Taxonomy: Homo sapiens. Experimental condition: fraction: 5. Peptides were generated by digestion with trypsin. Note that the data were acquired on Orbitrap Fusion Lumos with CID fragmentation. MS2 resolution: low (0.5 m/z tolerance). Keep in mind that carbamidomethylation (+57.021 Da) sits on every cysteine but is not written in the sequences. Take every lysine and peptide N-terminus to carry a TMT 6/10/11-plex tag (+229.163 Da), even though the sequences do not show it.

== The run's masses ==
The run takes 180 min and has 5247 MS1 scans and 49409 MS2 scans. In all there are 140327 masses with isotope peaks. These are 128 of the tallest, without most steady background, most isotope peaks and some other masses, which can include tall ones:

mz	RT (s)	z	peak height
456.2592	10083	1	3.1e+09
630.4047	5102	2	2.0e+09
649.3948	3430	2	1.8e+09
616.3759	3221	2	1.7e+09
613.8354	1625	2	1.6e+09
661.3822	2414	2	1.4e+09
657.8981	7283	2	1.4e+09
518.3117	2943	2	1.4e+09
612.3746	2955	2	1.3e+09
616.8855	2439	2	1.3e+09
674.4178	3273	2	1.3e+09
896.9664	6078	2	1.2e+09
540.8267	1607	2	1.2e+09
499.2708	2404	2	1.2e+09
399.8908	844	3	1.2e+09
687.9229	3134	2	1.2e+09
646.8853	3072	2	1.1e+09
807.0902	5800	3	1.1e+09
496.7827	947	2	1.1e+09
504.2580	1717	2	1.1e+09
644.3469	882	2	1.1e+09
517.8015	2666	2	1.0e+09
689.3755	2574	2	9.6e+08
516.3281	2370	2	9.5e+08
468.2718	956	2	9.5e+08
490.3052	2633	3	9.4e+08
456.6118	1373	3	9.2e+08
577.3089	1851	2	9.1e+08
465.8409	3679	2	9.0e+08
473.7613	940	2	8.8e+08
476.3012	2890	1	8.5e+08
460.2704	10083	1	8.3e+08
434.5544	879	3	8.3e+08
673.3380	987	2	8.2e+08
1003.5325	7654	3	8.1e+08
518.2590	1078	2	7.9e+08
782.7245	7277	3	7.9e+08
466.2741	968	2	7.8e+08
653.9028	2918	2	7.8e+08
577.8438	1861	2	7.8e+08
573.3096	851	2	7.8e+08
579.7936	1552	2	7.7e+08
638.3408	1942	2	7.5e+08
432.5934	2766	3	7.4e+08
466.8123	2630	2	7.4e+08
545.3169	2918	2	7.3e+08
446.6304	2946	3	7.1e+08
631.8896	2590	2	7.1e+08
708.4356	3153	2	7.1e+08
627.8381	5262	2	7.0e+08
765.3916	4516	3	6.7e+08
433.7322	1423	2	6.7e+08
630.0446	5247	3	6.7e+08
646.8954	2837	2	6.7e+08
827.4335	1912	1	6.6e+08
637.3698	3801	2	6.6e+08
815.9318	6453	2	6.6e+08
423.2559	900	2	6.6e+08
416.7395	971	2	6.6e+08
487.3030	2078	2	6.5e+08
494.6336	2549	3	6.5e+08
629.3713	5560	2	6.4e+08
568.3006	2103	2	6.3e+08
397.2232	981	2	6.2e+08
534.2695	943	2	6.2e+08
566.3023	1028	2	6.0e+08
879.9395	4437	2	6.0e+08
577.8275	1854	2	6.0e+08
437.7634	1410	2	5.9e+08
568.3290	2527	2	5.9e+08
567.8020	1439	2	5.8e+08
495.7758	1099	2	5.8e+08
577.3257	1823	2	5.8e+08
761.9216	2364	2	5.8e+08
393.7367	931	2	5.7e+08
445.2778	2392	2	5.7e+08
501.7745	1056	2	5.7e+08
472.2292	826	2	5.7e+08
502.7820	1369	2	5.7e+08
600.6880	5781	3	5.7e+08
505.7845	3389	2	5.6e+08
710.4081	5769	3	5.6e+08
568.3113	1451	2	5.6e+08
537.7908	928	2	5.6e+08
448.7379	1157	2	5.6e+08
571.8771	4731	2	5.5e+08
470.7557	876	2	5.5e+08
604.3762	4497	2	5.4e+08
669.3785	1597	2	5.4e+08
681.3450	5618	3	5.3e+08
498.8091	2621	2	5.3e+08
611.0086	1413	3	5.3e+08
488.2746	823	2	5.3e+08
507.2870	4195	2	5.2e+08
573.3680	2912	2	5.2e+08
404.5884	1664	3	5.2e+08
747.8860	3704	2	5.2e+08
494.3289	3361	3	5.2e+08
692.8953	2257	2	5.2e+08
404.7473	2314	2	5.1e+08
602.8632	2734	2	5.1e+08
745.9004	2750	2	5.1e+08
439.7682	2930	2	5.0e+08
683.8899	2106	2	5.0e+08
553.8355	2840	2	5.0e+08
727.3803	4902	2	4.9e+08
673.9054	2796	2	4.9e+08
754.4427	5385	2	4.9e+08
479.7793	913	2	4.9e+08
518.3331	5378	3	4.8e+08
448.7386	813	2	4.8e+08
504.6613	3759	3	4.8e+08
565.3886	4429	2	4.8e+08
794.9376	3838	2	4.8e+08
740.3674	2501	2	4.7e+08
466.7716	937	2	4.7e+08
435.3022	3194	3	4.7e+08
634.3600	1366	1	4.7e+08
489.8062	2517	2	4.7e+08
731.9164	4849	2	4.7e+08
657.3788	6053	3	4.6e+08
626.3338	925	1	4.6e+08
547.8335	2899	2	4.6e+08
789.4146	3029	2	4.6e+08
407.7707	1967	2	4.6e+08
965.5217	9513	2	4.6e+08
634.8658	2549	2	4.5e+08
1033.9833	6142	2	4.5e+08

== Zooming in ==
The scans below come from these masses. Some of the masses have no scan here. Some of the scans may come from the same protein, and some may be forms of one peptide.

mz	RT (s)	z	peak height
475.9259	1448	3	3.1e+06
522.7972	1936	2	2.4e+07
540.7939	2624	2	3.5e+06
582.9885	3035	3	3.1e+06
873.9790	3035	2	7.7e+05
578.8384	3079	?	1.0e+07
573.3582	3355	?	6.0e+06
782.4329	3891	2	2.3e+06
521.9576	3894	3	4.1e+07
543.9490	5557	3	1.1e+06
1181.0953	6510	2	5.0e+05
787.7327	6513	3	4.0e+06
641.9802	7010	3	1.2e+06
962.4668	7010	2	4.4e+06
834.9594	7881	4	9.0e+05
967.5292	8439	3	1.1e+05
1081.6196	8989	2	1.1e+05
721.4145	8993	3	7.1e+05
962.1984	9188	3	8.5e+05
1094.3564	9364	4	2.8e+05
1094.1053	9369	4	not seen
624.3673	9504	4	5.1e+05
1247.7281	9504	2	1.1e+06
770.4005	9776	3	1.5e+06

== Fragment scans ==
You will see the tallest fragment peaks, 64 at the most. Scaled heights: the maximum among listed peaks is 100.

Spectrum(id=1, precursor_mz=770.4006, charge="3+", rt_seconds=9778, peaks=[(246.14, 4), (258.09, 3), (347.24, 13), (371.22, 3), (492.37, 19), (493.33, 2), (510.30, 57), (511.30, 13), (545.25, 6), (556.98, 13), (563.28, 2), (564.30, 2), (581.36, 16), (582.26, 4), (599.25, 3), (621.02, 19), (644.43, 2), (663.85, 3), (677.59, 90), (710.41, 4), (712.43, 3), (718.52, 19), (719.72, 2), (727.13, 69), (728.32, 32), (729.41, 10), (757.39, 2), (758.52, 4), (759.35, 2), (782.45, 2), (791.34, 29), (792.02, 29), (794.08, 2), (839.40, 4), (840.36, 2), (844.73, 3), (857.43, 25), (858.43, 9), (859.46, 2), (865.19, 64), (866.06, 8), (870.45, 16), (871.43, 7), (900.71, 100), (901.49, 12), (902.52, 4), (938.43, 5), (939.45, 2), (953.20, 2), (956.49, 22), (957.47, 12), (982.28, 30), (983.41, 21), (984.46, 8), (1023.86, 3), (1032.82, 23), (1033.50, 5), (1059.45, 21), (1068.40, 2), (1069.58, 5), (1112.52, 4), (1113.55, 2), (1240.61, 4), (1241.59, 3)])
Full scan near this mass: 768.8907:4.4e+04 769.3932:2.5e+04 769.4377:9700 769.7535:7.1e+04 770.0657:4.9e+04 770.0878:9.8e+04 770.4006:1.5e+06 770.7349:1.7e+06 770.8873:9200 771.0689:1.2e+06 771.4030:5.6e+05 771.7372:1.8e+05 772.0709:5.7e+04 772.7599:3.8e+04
Peptide call: DAEPDIIEQLVEFAYTAR
Est. probability: 99%
From: Kelch-like protein 7 (KLHL7, Q8IXQ5)
Ion assignments:
y2 246.14
y3 347.24
b7^2 or y4-H2O 492.37
y4 510.30
y4 isotope 511.30
b3 545.25
b8^2 556.98
y5-H2O 563.28
y5-NH3 564.30
y5 581.36
y5 isotope 582.26
y10^2 599.25
b9^2 621.02
y11^2 663.85
b10^2 677.59
y6-H2O 710.41
b11^2 727.13
b5 757.39
b12^2 791.34
y7-H2O 839.40
y7 857.43
y7 isotope 858.43
b13^2 865.19
b6 870.45
b6 isotope 871.43
b14^2 900.71
y8 956.49
y8 isotope 957.47
b15^2 982.28
b16^2 1032.82
y9 1069.58
b8 1112.52
b8 isotope 1113.55
b9 1240.61
b9 isotope 1241.59

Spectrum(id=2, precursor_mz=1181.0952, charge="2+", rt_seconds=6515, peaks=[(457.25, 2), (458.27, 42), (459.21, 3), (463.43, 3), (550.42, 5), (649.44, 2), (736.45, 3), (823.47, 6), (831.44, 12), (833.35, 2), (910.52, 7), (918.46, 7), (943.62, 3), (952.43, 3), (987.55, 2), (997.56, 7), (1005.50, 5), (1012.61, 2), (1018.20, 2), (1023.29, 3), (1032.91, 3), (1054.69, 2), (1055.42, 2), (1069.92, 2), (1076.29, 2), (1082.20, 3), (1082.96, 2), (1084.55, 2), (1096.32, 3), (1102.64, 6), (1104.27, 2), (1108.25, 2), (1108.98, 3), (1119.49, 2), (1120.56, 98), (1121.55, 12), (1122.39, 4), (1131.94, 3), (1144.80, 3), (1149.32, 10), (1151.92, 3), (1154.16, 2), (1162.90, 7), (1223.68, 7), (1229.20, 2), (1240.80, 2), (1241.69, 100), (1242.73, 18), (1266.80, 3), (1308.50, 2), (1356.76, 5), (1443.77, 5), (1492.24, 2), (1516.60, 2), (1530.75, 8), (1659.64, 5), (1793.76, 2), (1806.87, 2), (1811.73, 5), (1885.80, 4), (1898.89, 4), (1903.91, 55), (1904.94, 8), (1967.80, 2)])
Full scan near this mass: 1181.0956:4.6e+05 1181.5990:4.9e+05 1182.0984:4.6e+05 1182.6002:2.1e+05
Peptide call: LDPFESSDPFSSSSVSSK
Est. probability: 99%
From: Epidermal growth factor receptor substrate 15-like 1 (EPS15L1, Q9UBC2)
Ion assignments:
b2 458.27
b2 isotope 459.21
y2 463.43
y3 550.42
y4 649.44
y5 736.45
y6 823.47
b5 831.44
y7 910.52
b6 918.46
y16^2 952.43
b7-H2O 987.55
y8 997.56
b7 1005.50
b8-H2O 1102.64
b8 1120.56
b8 isotope 1121.55
y10-H2O 1223.68
y10 1241.69
y10 isotope 1242.73
y11 1356.76
y12 1443.77
y13 1530.75
b15-H2O 1793.76
y15 1806.87
b15 1811.73
b16 1898.89
y16 1903.91
y16 isotope 1904.94

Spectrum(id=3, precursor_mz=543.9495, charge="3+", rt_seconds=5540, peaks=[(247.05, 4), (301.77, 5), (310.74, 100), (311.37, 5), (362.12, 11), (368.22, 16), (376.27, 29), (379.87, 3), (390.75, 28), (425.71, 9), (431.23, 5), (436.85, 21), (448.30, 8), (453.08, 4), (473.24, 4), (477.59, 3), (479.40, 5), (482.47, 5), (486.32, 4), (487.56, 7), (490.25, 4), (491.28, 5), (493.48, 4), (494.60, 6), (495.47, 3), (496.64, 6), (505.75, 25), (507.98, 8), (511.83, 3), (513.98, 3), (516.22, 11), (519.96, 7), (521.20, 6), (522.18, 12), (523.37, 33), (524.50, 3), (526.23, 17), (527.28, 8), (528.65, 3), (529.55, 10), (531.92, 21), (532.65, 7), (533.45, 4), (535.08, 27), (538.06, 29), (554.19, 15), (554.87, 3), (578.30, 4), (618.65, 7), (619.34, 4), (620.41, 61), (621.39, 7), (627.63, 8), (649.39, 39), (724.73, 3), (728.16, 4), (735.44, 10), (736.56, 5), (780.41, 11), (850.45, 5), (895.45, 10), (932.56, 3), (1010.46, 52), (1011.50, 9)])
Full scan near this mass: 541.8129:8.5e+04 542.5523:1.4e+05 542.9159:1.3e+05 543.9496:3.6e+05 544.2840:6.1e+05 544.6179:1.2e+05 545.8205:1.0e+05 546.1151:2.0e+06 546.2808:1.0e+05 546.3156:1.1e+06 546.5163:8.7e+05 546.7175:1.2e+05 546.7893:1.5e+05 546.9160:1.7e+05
Peptide call: GSFGAMDDPFK
Est. probability: 99%
From: Epidermal growth factor receptor substrate 15-like 1 (EPS15L1, Q9UBC2)
Ion assignments:
y3^2 310.74
y4^2 368.22
y1 376.27
b6^2 390.75
y5^2 425.71
b7^2 448.30
y6^2 491.28
b8^2 505.75
y2 523.37
y2 isotope 524.50
precursor-H2O^3 538.06
b9^2 554.19
b4 578.30
y3 620.41
y3 isotope 621.39
b10^2 627.63
b5 649.39
y4 735.44
y4 isotope 736.56
b6 780.41
y5 850.45
b7 895.45
b8 1010.46
b8 isotope 1011.50

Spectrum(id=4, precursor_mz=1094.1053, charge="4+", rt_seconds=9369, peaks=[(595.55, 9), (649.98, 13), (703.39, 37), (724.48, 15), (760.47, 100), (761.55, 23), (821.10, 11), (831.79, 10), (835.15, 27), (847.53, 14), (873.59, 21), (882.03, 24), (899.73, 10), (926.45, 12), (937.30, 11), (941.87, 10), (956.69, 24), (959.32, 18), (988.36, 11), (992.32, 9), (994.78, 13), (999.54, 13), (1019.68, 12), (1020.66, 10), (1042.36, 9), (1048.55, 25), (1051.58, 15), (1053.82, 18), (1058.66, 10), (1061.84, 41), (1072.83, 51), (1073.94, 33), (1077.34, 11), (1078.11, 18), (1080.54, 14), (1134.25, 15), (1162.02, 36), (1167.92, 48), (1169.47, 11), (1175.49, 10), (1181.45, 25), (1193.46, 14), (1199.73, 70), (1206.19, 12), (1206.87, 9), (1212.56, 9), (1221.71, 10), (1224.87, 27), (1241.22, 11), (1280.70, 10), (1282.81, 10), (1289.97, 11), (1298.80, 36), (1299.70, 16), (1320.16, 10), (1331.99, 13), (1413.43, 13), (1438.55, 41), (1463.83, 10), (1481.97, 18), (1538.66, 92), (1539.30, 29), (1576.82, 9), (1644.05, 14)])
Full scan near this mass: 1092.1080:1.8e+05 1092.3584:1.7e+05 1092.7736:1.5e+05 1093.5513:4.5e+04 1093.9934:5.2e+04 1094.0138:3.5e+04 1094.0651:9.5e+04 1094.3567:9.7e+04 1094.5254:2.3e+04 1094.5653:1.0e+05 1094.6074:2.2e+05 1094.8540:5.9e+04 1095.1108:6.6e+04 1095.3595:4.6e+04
Peptide call: NSFGVIPSTPLAIHTPLM[Oxidation]PNQSIDVSLPLNTLGPVMK
Est. probability: 90%
From: AP-2 complex subunit beta (AP2B1, P63010)
Ion assignments:
y10^2 649.98
y4 703.39
y5 760.47
y5 isotope 761.55
b6 847.53
y6 873.59
y7-H2O 956.69
b17^2 988.36
b18^2 1061.84
y18^2 1078.11
b10-NH3 1212.56
y10-H2O 1280.70
y10 1298.80
y10 isotope 1299.70
b25^2 1438.55
b26^2 or y12-NH3 1481.97
b27^2 1538.66

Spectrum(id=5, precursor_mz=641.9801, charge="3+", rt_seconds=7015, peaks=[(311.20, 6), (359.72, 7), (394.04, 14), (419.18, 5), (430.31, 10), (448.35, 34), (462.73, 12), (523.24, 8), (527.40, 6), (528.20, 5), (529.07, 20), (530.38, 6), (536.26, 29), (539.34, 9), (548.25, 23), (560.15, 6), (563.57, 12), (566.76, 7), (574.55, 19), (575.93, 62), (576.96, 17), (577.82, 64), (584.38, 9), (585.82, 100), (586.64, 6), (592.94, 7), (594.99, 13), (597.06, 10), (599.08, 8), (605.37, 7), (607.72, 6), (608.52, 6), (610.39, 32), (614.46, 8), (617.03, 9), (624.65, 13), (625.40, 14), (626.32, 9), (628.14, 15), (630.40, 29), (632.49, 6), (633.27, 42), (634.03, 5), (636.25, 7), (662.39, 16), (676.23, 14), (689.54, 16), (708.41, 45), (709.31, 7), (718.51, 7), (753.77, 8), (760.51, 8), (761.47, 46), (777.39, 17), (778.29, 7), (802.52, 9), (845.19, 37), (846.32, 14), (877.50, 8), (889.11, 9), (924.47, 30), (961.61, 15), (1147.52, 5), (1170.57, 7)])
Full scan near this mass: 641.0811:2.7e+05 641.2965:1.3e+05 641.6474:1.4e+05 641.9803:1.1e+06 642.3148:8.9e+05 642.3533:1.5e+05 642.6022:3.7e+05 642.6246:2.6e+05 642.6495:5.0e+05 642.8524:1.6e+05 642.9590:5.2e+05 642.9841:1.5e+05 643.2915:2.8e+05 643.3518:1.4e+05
Peptide call: IFDLQDWTQEDER
Est. probability: 99%
From: Succinate--CoA ligase [ADP-forming] subunit beta, mitochondrial (SUCLA2, Q9P2R7)
Ion assignments:
y3 419.18
y4-H2O 530.38
y4 548.25
b7^2 574.55
y9-H2O^2 594.99
b3 605.37
precursor-H2O^3 636.25
y5 676.23
b4 718.51
b10^2 753.77
y6 777.39
y6 isotope 778.29
b6 961.61
b7 1147.52

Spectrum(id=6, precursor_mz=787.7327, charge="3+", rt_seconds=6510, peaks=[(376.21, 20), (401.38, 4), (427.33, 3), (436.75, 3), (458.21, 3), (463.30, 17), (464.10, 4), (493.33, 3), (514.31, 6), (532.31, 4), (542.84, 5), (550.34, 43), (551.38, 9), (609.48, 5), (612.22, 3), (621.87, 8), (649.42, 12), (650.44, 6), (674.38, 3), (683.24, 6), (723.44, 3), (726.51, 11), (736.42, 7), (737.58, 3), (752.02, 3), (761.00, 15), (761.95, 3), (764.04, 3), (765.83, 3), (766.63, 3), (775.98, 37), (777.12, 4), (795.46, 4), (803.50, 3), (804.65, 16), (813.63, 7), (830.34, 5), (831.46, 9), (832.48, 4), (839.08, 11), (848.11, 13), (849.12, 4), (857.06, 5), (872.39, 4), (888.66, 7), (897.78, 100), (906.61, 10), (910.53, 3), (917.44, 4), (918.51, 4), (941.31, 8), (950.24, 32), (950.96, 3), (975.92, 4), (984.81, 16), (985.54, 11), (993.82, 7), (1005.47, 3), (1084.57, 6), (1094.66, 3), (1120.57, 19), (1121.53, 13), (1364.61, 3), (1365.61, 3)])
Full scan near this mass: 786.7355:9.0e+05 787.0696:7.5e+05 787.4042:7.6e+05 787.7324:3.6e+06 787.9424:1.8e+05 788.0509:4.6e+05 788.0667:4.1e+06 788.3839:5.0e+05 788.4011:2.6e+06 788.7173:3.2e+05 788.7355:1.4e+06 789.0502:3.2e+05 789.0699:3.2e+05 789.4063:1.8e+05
Same neutral mass as scan 2, at another charge and at about the same time. Shared peaks include scan 2's b5, b7, b8, y2, y3, y4, y5 and y7.
Peptide call: LDPFESSDPFSSSSVSSK
Est. probability: 99%
From: Epidermal growth factor receptor substrate 15-like 1 (EPS15L1, Q9UBC2)
Ion assignments:
y1 376.21
b2 458.21
y2 463.30
y2 isotope 464.10
y3-H2O 532.31
y3 550.34
y3 isotope 551.38
b9^2 609.48
y4 649.42
y4 isotope 650.44
b11^2 726.51
y5 736.42
y5 isotope 737.58
b12-H2O^2 761.00
y13^2 765.83
b13-H2O^2 804.65
y14^2 830.34
b5 831.46
b5 isotope 832.48
b14-H2O^2 848.11
b14^2 857.06
b15-H2O^2 897.78
b15^2 906.61
y7 910.53
b16^2 950.24
b7 1005.47
b8 1120.57
b8 isotope 1121.53
b10 1364.61
b10 isotope 1365.61

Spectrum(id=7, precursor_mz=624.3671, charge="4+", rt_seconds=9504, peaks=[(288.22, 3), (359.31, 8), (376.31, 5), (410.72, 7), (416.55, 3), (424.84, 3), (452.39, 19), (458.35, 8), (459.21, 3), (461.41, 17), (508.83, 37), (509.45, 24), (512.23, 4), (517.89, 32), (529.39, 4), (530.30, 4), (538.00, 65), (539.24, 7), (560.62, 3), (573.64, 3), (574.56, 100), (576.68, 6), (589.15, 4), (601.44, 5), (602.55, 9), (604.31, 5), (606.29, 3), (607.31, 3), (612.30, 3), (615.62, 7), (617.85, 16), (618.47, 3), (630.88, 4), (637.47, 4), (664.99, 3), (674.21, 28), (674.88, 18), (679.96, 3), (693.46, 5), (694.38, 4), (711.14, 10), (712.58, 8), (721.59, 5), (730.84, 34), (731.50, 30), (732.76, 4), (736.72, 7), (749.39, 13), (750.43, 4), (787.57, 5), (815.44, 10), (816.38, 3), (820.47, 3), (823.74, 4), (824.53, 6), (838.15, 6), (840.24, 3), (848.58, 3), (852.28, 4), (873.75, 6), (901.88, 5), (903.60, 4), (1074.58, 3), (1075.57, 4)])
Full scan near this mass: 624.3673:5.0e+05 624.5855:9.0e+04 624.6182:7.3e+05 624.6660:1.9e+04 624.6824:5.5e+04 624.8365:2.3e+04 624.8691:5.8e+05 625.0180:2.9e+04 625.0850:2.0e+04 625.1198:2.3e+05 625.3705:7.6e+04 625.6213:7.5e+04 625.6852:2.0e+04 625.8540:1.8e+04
Peptide call: LAPPLVTLLSGEPEVQYVALR
Est. probability: 99%
From: AP-2 complex subunit beta (AP2B1, P63010)
Ion assignments:
y2 288.22
y3 359.31
y4 458.35
y4 isotope 459.21
b7^2 461.41
b8^2 517.89
y9^2 538.00
b9^2 574.56
y10^2 602.55
b10^2 617.85
y11^2 630.88
y12^2 674.21
b12^2 711.14
b5 721.59
y13^2 730.84
y6 749.39
y6 isotope 750.43
y14^2 787.57
b14-H2O^2 or b14-NH3^2 815.44
b6 820.47
y15^2 838.15
y7 848.58
b7-H2O 903.60
y9 1074.58

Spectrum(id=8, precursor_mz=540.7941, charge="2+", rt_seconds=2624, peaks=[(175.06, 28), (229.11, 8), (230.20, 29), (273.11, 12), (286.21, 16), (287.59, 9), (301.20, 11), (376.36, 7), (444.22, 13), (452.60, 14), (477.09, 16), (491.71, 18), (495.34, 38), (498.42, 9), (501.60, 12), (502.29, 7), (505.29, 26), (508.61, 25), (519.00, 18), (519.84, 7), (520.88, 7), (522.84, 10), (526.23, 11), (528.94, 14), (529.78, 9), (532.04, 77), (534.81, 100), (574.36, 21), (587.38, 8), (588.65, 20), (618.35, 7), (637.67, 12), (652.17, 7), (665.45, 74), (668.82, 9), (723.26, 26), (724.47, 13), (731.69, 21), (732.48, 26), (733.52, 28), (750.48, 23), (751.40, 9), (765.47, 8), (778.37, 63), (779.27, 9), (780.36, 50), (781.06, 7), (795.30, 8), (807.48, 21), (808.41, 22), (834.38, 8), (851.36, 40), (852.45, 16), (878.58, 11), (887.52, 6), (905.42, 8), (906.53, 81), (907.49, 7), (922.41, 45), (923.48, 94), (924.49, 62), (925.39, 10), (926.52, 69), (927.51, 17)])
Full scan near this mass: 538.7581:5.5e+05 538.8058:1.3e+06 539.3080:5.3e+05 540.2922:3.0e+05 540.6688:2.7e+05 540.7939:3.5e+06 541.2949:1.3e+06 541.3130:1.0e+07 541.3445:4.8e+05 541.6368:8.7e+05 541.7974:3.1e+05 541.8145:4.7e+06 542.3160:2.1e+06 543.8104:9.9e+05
Peptide call: AGFCIQR
Est. probability: 98%
From: Calmodulin-lysine N-methyltransferase (CAMKMT, Q7Z624)
Ion assignments:
y1 175.06
a1 273.11
b1 301.20
b3 505.29
precursor-H2O^2 532.04
b4 665.45
y5 723.26
b5 778.37
b5 isotope 779.27
y6 780.36
b6 906.53
b6 isotope 907.49

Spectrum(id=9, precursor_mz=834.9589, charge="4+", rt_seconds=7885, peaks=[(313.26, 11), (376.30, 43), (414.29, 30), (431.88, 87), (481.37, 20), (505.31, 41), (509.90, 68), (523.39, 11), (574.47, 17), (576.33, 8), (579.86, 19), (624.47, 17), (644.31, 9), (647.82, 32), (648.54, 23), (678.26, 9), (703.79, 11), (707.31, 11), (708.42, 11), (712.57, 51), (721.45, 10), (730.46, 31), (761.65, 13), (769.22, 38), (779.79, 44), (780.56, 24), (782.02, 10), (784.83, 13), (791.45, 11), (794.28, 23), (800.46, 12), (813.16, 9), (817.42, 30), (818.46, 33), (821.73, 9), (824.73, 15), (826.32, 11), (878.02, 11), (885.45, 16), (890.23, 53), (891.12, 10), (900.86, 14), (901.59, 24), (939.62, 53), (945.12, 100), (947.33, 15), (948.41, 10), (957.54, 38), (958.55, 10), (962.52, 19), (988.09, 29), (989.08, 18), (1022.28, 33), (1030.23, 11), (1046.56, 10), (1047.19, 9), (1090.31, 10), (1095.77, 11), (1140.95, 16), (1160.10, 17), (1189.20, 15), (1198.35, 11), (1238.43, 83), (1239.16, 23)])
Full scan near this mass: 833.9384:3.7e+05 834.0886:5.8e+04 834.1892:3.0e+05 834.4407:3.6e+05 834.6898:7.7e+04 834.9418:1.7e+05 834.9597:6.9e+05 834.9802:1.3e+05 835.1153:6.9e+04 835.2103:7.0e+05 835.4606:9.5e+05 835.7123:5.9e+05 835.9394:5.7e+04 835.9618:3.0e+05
Peptide call: IAPPGNYDTSDVVLELEFEGVKEK
Est. probability: 99%
From: V-type proton ATPase catalytic subunit A (ATP6V1A, P38606)
Ion assignments:
y1 376.30
b2 414.29
y3^2 431.88
y4^2 481.37
y2 505.31
y5^2 509.90
y6^2 574.47
y7^2 647.82
y8^2 712.57
b12^2 730.46
y9^2 769.22
b13^2 779.79
y11^2 890.23
b15^2 900.86
y12^2 939.62
b16^2 957.54
b17^2 1022.28
y14^2 1046.56
y15^2 1090.31
b18^2 1095.77
y16^2 1140.95
b19^2 1160.10
y17^2 1198.35
b21^2 1238.43

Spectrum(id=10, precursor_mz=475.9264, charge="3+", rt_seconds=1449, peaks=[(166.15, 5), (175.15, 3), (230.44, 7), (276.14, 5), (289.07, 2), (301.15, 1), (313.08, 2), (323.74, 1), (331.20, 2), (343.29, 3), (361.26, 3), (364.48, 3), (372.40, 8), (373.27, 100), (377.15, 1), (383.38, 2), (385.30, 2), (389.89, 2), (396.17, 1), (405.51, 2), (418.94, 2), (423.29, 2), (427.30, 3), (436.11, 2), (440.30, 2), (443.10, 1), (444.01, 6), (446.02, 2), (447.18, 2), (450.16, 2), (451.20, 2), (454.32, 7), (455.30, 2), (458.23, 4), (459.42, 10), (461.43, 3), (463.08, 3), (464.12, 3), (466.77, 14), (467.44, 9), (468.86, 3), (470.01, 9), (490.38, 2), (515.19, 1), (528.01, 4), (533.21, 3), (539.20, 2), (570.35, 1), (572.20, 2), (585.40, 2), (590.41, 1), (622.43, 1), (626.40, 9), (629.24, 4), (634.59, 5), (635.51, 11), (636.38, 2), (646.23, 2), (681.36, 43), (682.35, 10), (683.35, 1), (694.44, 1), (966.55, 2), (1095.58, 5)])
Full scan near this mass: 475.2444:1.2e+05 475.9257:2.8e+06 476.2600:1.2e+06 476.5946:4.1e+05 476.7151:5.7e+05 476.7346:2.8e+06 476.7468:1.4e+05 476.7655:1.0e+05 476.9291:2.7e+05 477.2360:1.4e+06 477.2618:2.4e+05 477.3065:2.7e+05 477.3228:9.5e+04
Peptide call: AAPPDVGEERR
Est. probability: 99%
From: 7SK snRNA methylphosphate capping enzyme (MEPCE, Q7L2J0)
Ion assignments:
y2^2 166.15
y1 175.15
y2 331.20
b2 372.40
y6^2 373.27
precursor-H2O^3 470.01
y9^2 528.01
b10^2 626.40
y5 646.23
b5 681.36
b5 isotope 682.35
b8 966.55
b9 1095.58

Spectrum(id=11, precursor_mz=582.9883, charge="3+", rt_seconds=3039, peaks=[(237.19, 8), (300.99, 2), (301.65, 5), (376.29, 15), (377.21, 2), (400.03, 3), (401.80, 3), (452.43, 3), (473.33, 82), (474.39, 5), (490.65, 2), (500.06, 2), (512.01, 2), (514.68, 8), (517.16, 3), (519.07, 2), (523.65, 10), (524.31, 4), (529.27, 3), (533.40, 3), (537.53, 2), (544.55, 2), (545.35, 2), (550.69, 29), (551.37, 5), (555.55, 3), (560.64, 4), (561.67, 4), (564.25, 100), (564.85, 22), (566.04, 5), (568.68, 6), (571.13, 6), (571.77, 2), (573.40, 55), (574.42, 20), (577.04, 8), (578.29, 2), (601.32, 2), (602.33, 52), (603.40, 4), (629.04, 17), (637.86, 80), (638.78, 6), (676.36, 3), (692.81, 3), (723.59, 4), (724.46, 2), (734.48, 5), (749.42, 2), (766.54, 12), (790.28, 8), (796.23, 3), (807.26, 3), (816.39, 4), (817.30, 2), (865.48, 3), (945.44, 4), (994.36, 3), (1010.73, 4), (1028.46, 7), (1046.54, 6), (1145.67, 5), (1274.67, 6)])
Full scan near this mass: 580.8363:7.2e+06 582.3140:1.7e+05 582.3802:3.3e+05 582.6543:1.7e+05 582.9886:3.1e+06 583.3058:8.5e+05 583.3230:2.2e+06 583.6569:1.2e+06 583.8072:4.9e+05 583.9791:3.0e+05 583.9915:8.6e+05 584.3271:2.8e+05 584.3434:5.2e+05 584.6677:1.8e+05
Peptide call: IQESEETVEPK
Est. probability: 99%
From: Histone acetyltransferase KAT6A (KAT6A, Q92794)
Ion assignments:
y2^2 237.19
y3^2 301.65
y1 376.29
y1 isotope 377.21
y5^2 401.80
y2 473.33
y2 isotope 474.39
b7-H2O^2 514.68
b7^2 523.65
b8-H2O^2 564.25
b8^2 573.40
y3 602.33
y3 isotope 603.40
b9-H2O^2 629.04
b9^2 637.86
b5 816.39
b5 isotope 817.30
b6 945.44
b7 1046.54
b8 1145.67
b9 1274.67

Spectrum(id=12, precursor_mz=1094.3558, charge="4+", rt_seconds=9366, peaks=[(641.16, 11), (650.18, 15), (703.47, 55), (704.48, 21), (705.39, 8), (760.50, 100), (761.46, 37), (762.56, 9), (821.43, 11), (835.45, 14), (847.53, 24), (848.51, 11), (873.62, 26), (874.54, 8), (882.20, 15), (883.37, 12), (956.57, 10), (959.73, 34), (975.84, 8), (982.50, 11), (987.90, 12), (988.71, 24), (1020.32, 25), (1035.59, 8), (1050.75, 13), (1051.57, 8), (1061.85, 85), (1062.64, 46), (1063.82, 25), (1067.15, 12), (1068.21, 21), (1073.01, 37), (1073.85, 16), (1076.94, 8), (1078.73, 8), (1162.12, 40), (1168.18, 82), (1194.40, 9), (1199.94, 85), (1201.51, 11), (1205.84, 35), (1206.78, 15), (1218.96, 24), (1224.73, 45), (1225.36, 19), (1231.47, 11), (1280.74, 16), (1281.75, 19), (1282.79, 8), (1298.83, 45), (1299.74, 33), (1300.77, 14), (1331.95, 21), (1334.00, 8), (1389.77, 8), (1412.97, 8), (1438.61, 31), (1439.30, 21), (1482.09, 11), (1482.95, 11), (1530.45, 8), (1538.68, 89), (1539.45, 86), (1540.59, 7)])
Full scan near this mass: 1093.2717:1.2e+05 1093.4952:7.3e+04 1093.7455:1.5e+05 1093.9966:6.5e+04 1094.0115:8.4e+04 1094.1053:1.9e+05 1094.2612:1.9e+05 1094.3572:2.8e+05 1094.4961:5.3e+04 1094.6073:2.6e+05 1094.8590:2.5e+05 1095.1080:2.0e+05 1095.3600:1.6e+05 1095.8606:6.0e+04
Peptide call: NSFGVIPSTPLAIHTPLM[Oxidation]PNQSIDVSLPLNTLGPVMK isolated at M+1
Est. probability: 80%
From: AP-2 complex subunit beta (AP2B1, P63010), if the peptide is right
Ion assignments:
y4 703.47
y4 isotope 704.48
y5 760.50
y5 isotope 761.46
b6 847.53
b6 isotope 848.51
y6 873.62
y6 isotope 874.54
y7-H2O 956.57
y25^3 or b17^2 987.90
b18^2 1061.85
y20^2 1199.94
b21^2 1231.47
y10-NH3 1281.75
y10-NH3 isotope 1282.79
y10 1298.83
y10 isotope 1299.74
b25^2 1438.61
b26^2 1482.09
b27^2 1538.68

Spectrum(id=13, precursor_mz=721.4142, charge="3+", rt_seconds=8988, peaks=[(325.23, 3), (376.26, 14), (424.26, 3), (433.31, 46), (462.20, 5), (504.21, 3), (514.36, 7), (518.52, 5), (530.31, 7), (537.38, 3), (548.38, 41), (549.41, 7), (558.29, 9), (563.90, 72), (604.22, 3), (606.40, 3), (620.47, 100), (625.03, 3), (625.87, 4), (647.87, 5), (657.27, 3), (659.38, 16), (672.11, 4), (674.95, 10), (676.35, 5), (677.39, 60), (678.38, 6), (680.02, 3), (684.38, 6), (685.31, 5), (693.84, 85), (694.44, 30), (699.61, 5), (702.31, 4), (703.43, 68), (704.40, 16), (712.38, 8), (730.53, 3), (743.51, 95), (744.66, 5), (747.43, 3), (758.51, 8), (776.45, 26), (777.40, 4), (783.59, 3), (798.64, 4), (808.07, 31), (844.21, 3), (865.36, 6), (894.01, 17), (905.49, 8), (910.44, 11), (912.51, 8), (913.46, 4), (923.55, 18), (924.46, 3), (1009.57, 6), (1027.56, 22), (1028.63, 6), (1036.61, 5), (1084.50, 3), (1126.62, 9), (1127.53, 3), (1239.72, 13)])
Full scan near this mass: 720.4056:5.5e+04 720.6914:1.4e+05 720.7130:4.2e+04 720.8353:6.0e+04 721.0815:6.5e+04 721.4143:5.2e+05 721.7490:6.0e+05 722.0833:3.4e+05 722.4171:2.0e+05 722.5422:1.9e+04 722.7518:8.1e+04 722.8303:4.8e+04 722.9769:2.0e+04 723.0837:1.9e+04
Peptide call: SCLIPLNVLFVEDGK
Est. probability: 99%
From: AP-2 complex subunit beta (AP2B1, P63010)
Ion assignments:
y1 376.26
y2 433.31
b7^2 514.36
y3-H2O 530.31
y3 548.38
y3 isotope 549.41
b8^2 563.90
b9^2 620.47
y4-H2O 659.38
y4 677.39
y4 isotope 678.38
b10^2 693.84
b4 703.43
b4 isotope 704.40
y11^2 730.53
b11^2 743.51
y5-H2O 758.51
y5 776.45
y5 isotope 777.40
b12^2 808.07
b14^2 894.01
y6-H2O 905.49
y6 923.55
y6 isotope 924.46
b7-H2O 1009.57
b7 1027.56
b7 isotope 1028.63
y7 1036.61
b8 1126.62
b8 isotope 1127.53
b9 1239.72

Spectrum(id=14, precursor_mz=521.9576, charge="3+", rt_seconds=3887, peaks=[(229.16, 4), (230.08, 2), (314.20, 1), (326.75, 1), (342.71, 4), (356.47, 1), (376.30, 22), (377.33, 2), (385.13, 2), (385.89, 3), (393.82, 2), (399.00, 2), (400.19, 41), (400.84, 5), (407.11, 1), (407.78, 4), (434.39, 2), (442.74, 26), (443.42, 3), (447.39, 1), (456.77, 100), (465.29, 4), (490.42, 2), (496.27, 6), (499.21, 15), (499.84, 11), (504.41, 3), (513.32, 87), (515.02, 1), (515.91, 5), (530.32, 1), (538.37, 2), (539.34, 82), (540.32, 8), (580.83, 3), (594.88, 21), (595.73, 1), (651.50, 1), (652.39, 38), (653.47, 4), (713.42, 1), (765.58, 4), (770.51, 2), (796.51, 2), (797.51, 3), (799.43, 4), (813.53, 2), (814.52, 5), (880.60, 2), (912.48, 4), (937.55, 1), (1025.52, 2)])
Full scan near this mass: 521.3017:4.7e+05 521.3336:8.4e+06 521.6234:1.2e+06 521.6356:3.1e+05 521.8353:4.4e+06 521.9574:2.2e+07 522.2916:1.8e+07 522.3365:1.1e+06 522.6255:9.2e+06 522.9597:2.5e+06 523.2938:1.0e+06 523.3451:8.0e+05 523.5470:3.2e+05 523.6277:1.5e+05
Peptide call: EHMGDILYK
Est. probability: 99%
From: V-type proton ATPase catalytic subunit A (ATP6V1A, P38606)
Ion assignments:
b4^2 342.71
y1 376.30
y1 isotope 377.33
b5^2 400.19
b6^2 456.77
b2 496.27
b7-H2O^2 504.41
b7^2 513.32
y2 539.34
y2 isotope 540.32
y3 652.39
y3 isotope 653.47
y4 765.58
b5 799.43
y5 880.60
b6 912.48
y6 937.55
b7 1025.52

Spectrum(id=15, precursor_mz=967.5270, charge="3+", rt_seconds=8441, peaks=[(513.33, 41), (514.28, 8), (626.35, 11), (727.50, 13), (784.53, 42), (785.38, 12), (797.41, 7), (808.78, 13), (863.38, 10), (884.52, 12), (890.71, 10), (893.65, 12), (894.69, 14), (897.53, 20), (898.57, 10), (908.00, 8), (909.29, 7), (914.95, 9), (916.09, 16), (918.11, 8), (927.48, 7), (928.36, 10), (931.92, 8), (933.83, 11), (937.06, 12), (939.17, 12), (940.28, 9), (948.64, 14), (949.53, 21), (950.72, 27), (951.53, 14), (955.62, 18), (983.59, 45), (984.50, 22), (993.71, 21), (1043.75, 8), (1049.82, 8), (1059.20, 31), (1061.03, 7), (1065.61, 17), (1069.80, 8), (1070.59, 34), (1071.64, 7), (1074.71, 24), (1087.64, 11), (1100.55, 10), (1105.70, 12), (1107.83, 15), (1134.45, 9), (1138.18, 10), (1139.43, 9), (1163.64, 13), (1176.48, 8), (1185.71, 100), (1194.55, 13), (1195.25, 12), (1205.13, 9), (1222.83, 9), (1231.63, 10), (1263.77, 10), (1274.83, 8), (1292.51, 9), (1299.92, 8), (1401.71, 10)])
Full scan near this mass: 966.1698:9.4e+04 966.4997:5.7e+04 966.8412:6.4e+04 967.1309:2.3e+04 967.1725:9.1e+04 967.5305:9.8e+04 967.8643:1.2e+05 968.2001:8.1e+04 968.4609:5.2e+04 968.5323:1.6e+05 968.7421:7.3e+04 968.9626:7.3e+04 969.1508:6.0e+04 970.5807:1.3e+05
Peptide call: GPLQTASVSPSM[Oxidation]PFSASLLGTLPIGAR
Est. probability: 90%
From: Zinc finger CCCH domain-containing protein 7A (ZC3H7A, Q8IWR0)
Ion assignments:
y5 513.33
y5 isotope 514.28
y6 626.35
y7 727.50
y8 784.53
y8 isotope 785.38
b6 797.41
b7 884.52
b16-H2O^2 893.65
y9 897.53
y9 isotope 898.57
y18^2 916.09
b17-H2O^2 937.06
a8 955.62
b8 983.59
b8 isotope 984.50
b18-H2O^2 or y10-NH3 993.71
y21-H2O^2 1043.75
b19^2 1059.20
b9 1070.59
b9 isotope 1071.64
b20^2 1087.64
b21^2 1138.18
b22-H2O^2 1185.71
b24^2 1299.92
b12 1401.71

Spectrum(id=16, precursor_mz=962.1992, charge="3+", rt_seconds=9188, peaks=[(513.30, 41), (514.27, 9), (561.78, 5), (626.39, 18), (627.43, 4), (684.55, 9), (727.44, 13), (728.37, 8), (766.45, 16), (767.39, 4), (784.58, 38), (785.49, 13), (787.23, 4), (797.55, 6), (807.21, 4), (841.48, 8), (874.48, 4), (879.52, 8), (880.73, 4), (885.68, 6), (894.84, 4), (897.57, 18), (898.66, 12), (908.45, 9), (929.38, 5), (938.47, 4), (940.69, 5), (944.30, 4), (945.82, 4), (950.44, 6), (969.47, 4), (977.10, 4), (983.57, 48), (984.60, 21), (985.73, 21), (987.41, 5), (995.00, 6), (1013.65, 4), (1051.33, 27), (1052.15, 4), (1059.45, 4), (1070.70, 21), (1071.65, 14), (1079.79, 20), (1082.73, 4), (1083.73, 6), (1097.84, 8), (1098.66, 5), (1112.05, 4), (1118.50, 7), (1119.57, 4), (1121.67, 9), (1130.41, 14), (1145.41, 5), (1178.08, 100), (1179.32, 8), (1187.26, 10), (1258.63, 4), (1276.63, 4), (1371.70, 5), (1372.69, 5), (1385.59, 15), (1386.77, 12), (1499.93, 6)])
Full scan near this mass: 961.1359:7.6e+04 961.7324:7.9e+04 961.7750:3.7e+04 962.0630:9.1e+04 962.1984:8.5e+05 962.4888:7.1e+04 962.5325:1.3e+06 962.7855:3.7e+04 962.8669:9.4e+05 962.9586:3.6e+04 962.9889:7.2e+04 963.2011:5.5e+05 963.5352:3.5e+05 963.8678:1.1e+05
Compared with scan 15, the neutral mass is about 15.98 Da lighter. The peaks in common include that scan's b6, b8, y5, y6, y7, y8 and y9. Moved by the same mass, divided by the ion's charge: that scan's b12 to 1385.59, b19^2 to 1051.33, b20^2 to 1079.79, y18^2 to 908.45.
Peptide call: GPLQTASVSPSMPFSASLLGTLPIGAR
Est. probability: 90%
From: Zinc finger CCCH domain-containing protein 7A (ZC3H7A, Q8IWR0)
Ion assignments:
y5 513.30
y5 isotope 514.27
y6 626.39
y6 isotope 627.43
y7 727.44
y7 isotope 728.37
y8-H2O 766.45
y8 784.58
y8 isotope 785.49
b6 797.55
y9-H2O 879.52
y9 897.57
y9 isotope 898.66
y18^2 908.45
b8 983.57
b8 isotope 984.60
b19^2 1051.33
b9 or b20-H2O^2 1070.70
b20^2 1079.79
b21^2 or y23^2 1130.41
b22-H2O^2 or b22-NH3^2 1178.08
b12 1385.59
b12 isotope 1386.77
y15 1499.93

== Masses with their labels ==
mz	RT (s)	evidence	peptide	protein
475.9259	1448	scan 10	AAPPDVGEERR	MEPCE
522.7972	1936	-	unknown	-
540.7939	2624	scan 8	AGFCIQR	CAMKMT
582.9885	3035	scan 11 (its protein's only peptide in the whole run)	IQESEETVEPK	KAT6A (rests on one peptide)
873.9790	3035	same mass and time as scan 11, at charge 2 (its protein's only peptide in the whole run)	IQESEETVEPK	KAT6A (rests on one peptide)
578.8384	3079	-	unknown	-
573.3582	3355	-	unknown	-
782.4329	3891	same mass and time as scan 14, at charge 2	EHMGDILYK	ATP6V1A
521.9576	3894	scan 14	EHMGDILYK	ATP6V1A
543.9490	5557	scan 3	GSFGAMDDPFK	EPS15L1
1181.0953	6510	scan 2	LDPFESSDPFSSSSVSSK	EPS15L1
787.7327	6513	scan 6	LDPFESSDPFSSSSVSSK	EPS15L1
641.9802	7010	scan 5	IFDLQDWTQEDER	SUCLA2
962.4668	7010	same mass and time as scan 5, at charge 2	IFDLQDWTQEDER	SUCLA2
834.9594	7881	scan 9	IAPPGNYDTSDVVLELEFEGVKEK	ATP6V1A
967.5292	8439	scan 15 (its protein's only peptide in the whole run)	GPLQTASVSPSM[Oxidation]PFSASLLGTLPIGAR	ZC3H7A (rests on one peptide)
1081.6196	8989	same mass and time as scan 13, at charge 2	SCLIPLNVLFVEDGK	AP2B1
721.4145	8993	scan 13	SCLIPLNVLFVEDGK	AP2B1
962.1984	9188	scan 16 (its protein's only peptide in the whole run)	GPLQTASVSPSMPFSASLLGTLPIGAR	ZC3H7A (rests on one peptide)
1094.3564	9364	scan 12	NSFGVIPSTPLAIHTPLM[Oxidation]PNQSIDVSLPLNTLGPVMK isolated at M+1 (uncertain)	AP2B1, if the peptide is right
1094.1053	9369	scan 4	NSFGVIPSTPLAIHTPLM[Oxidation]PNQSIDVSLPLNTLGPVMK	AP2B1
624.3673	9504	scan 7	LAPPLVTLLSGEPEVQYVALR	AP2B1
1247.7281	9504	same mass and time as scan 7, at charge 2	LAPPLVTLLSGEPEVQYVALR	AP2B1
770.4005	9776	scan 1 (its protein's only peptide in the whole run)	DAEPDIIEQLVEFAYTAR	KLHL7 (rests on one peptide)

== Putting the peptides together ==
- Scans 2, 3 and 6: 2 peptides of Epidermal growth factor receptor substrate 15-like 1 (EPS15L1, Q9UBC2). These scans cover residues 592-602 and 702-719 of its 864 residues.
- Scans 4, 7 and 13: 3 peptides of AP-2 complex subunit beta (AP2B1, P63010). These scans cover residues 284-304, 760-796 and 817-831 of its 937 residues. Scan 12 may belong here too.
- Scans 9 and 14: 2 peptides of V-type proton ATPase catalytic subunit A (ATP6V1A, P38606). These scans cover residues 179-202 and 572-580 of its 617 residues.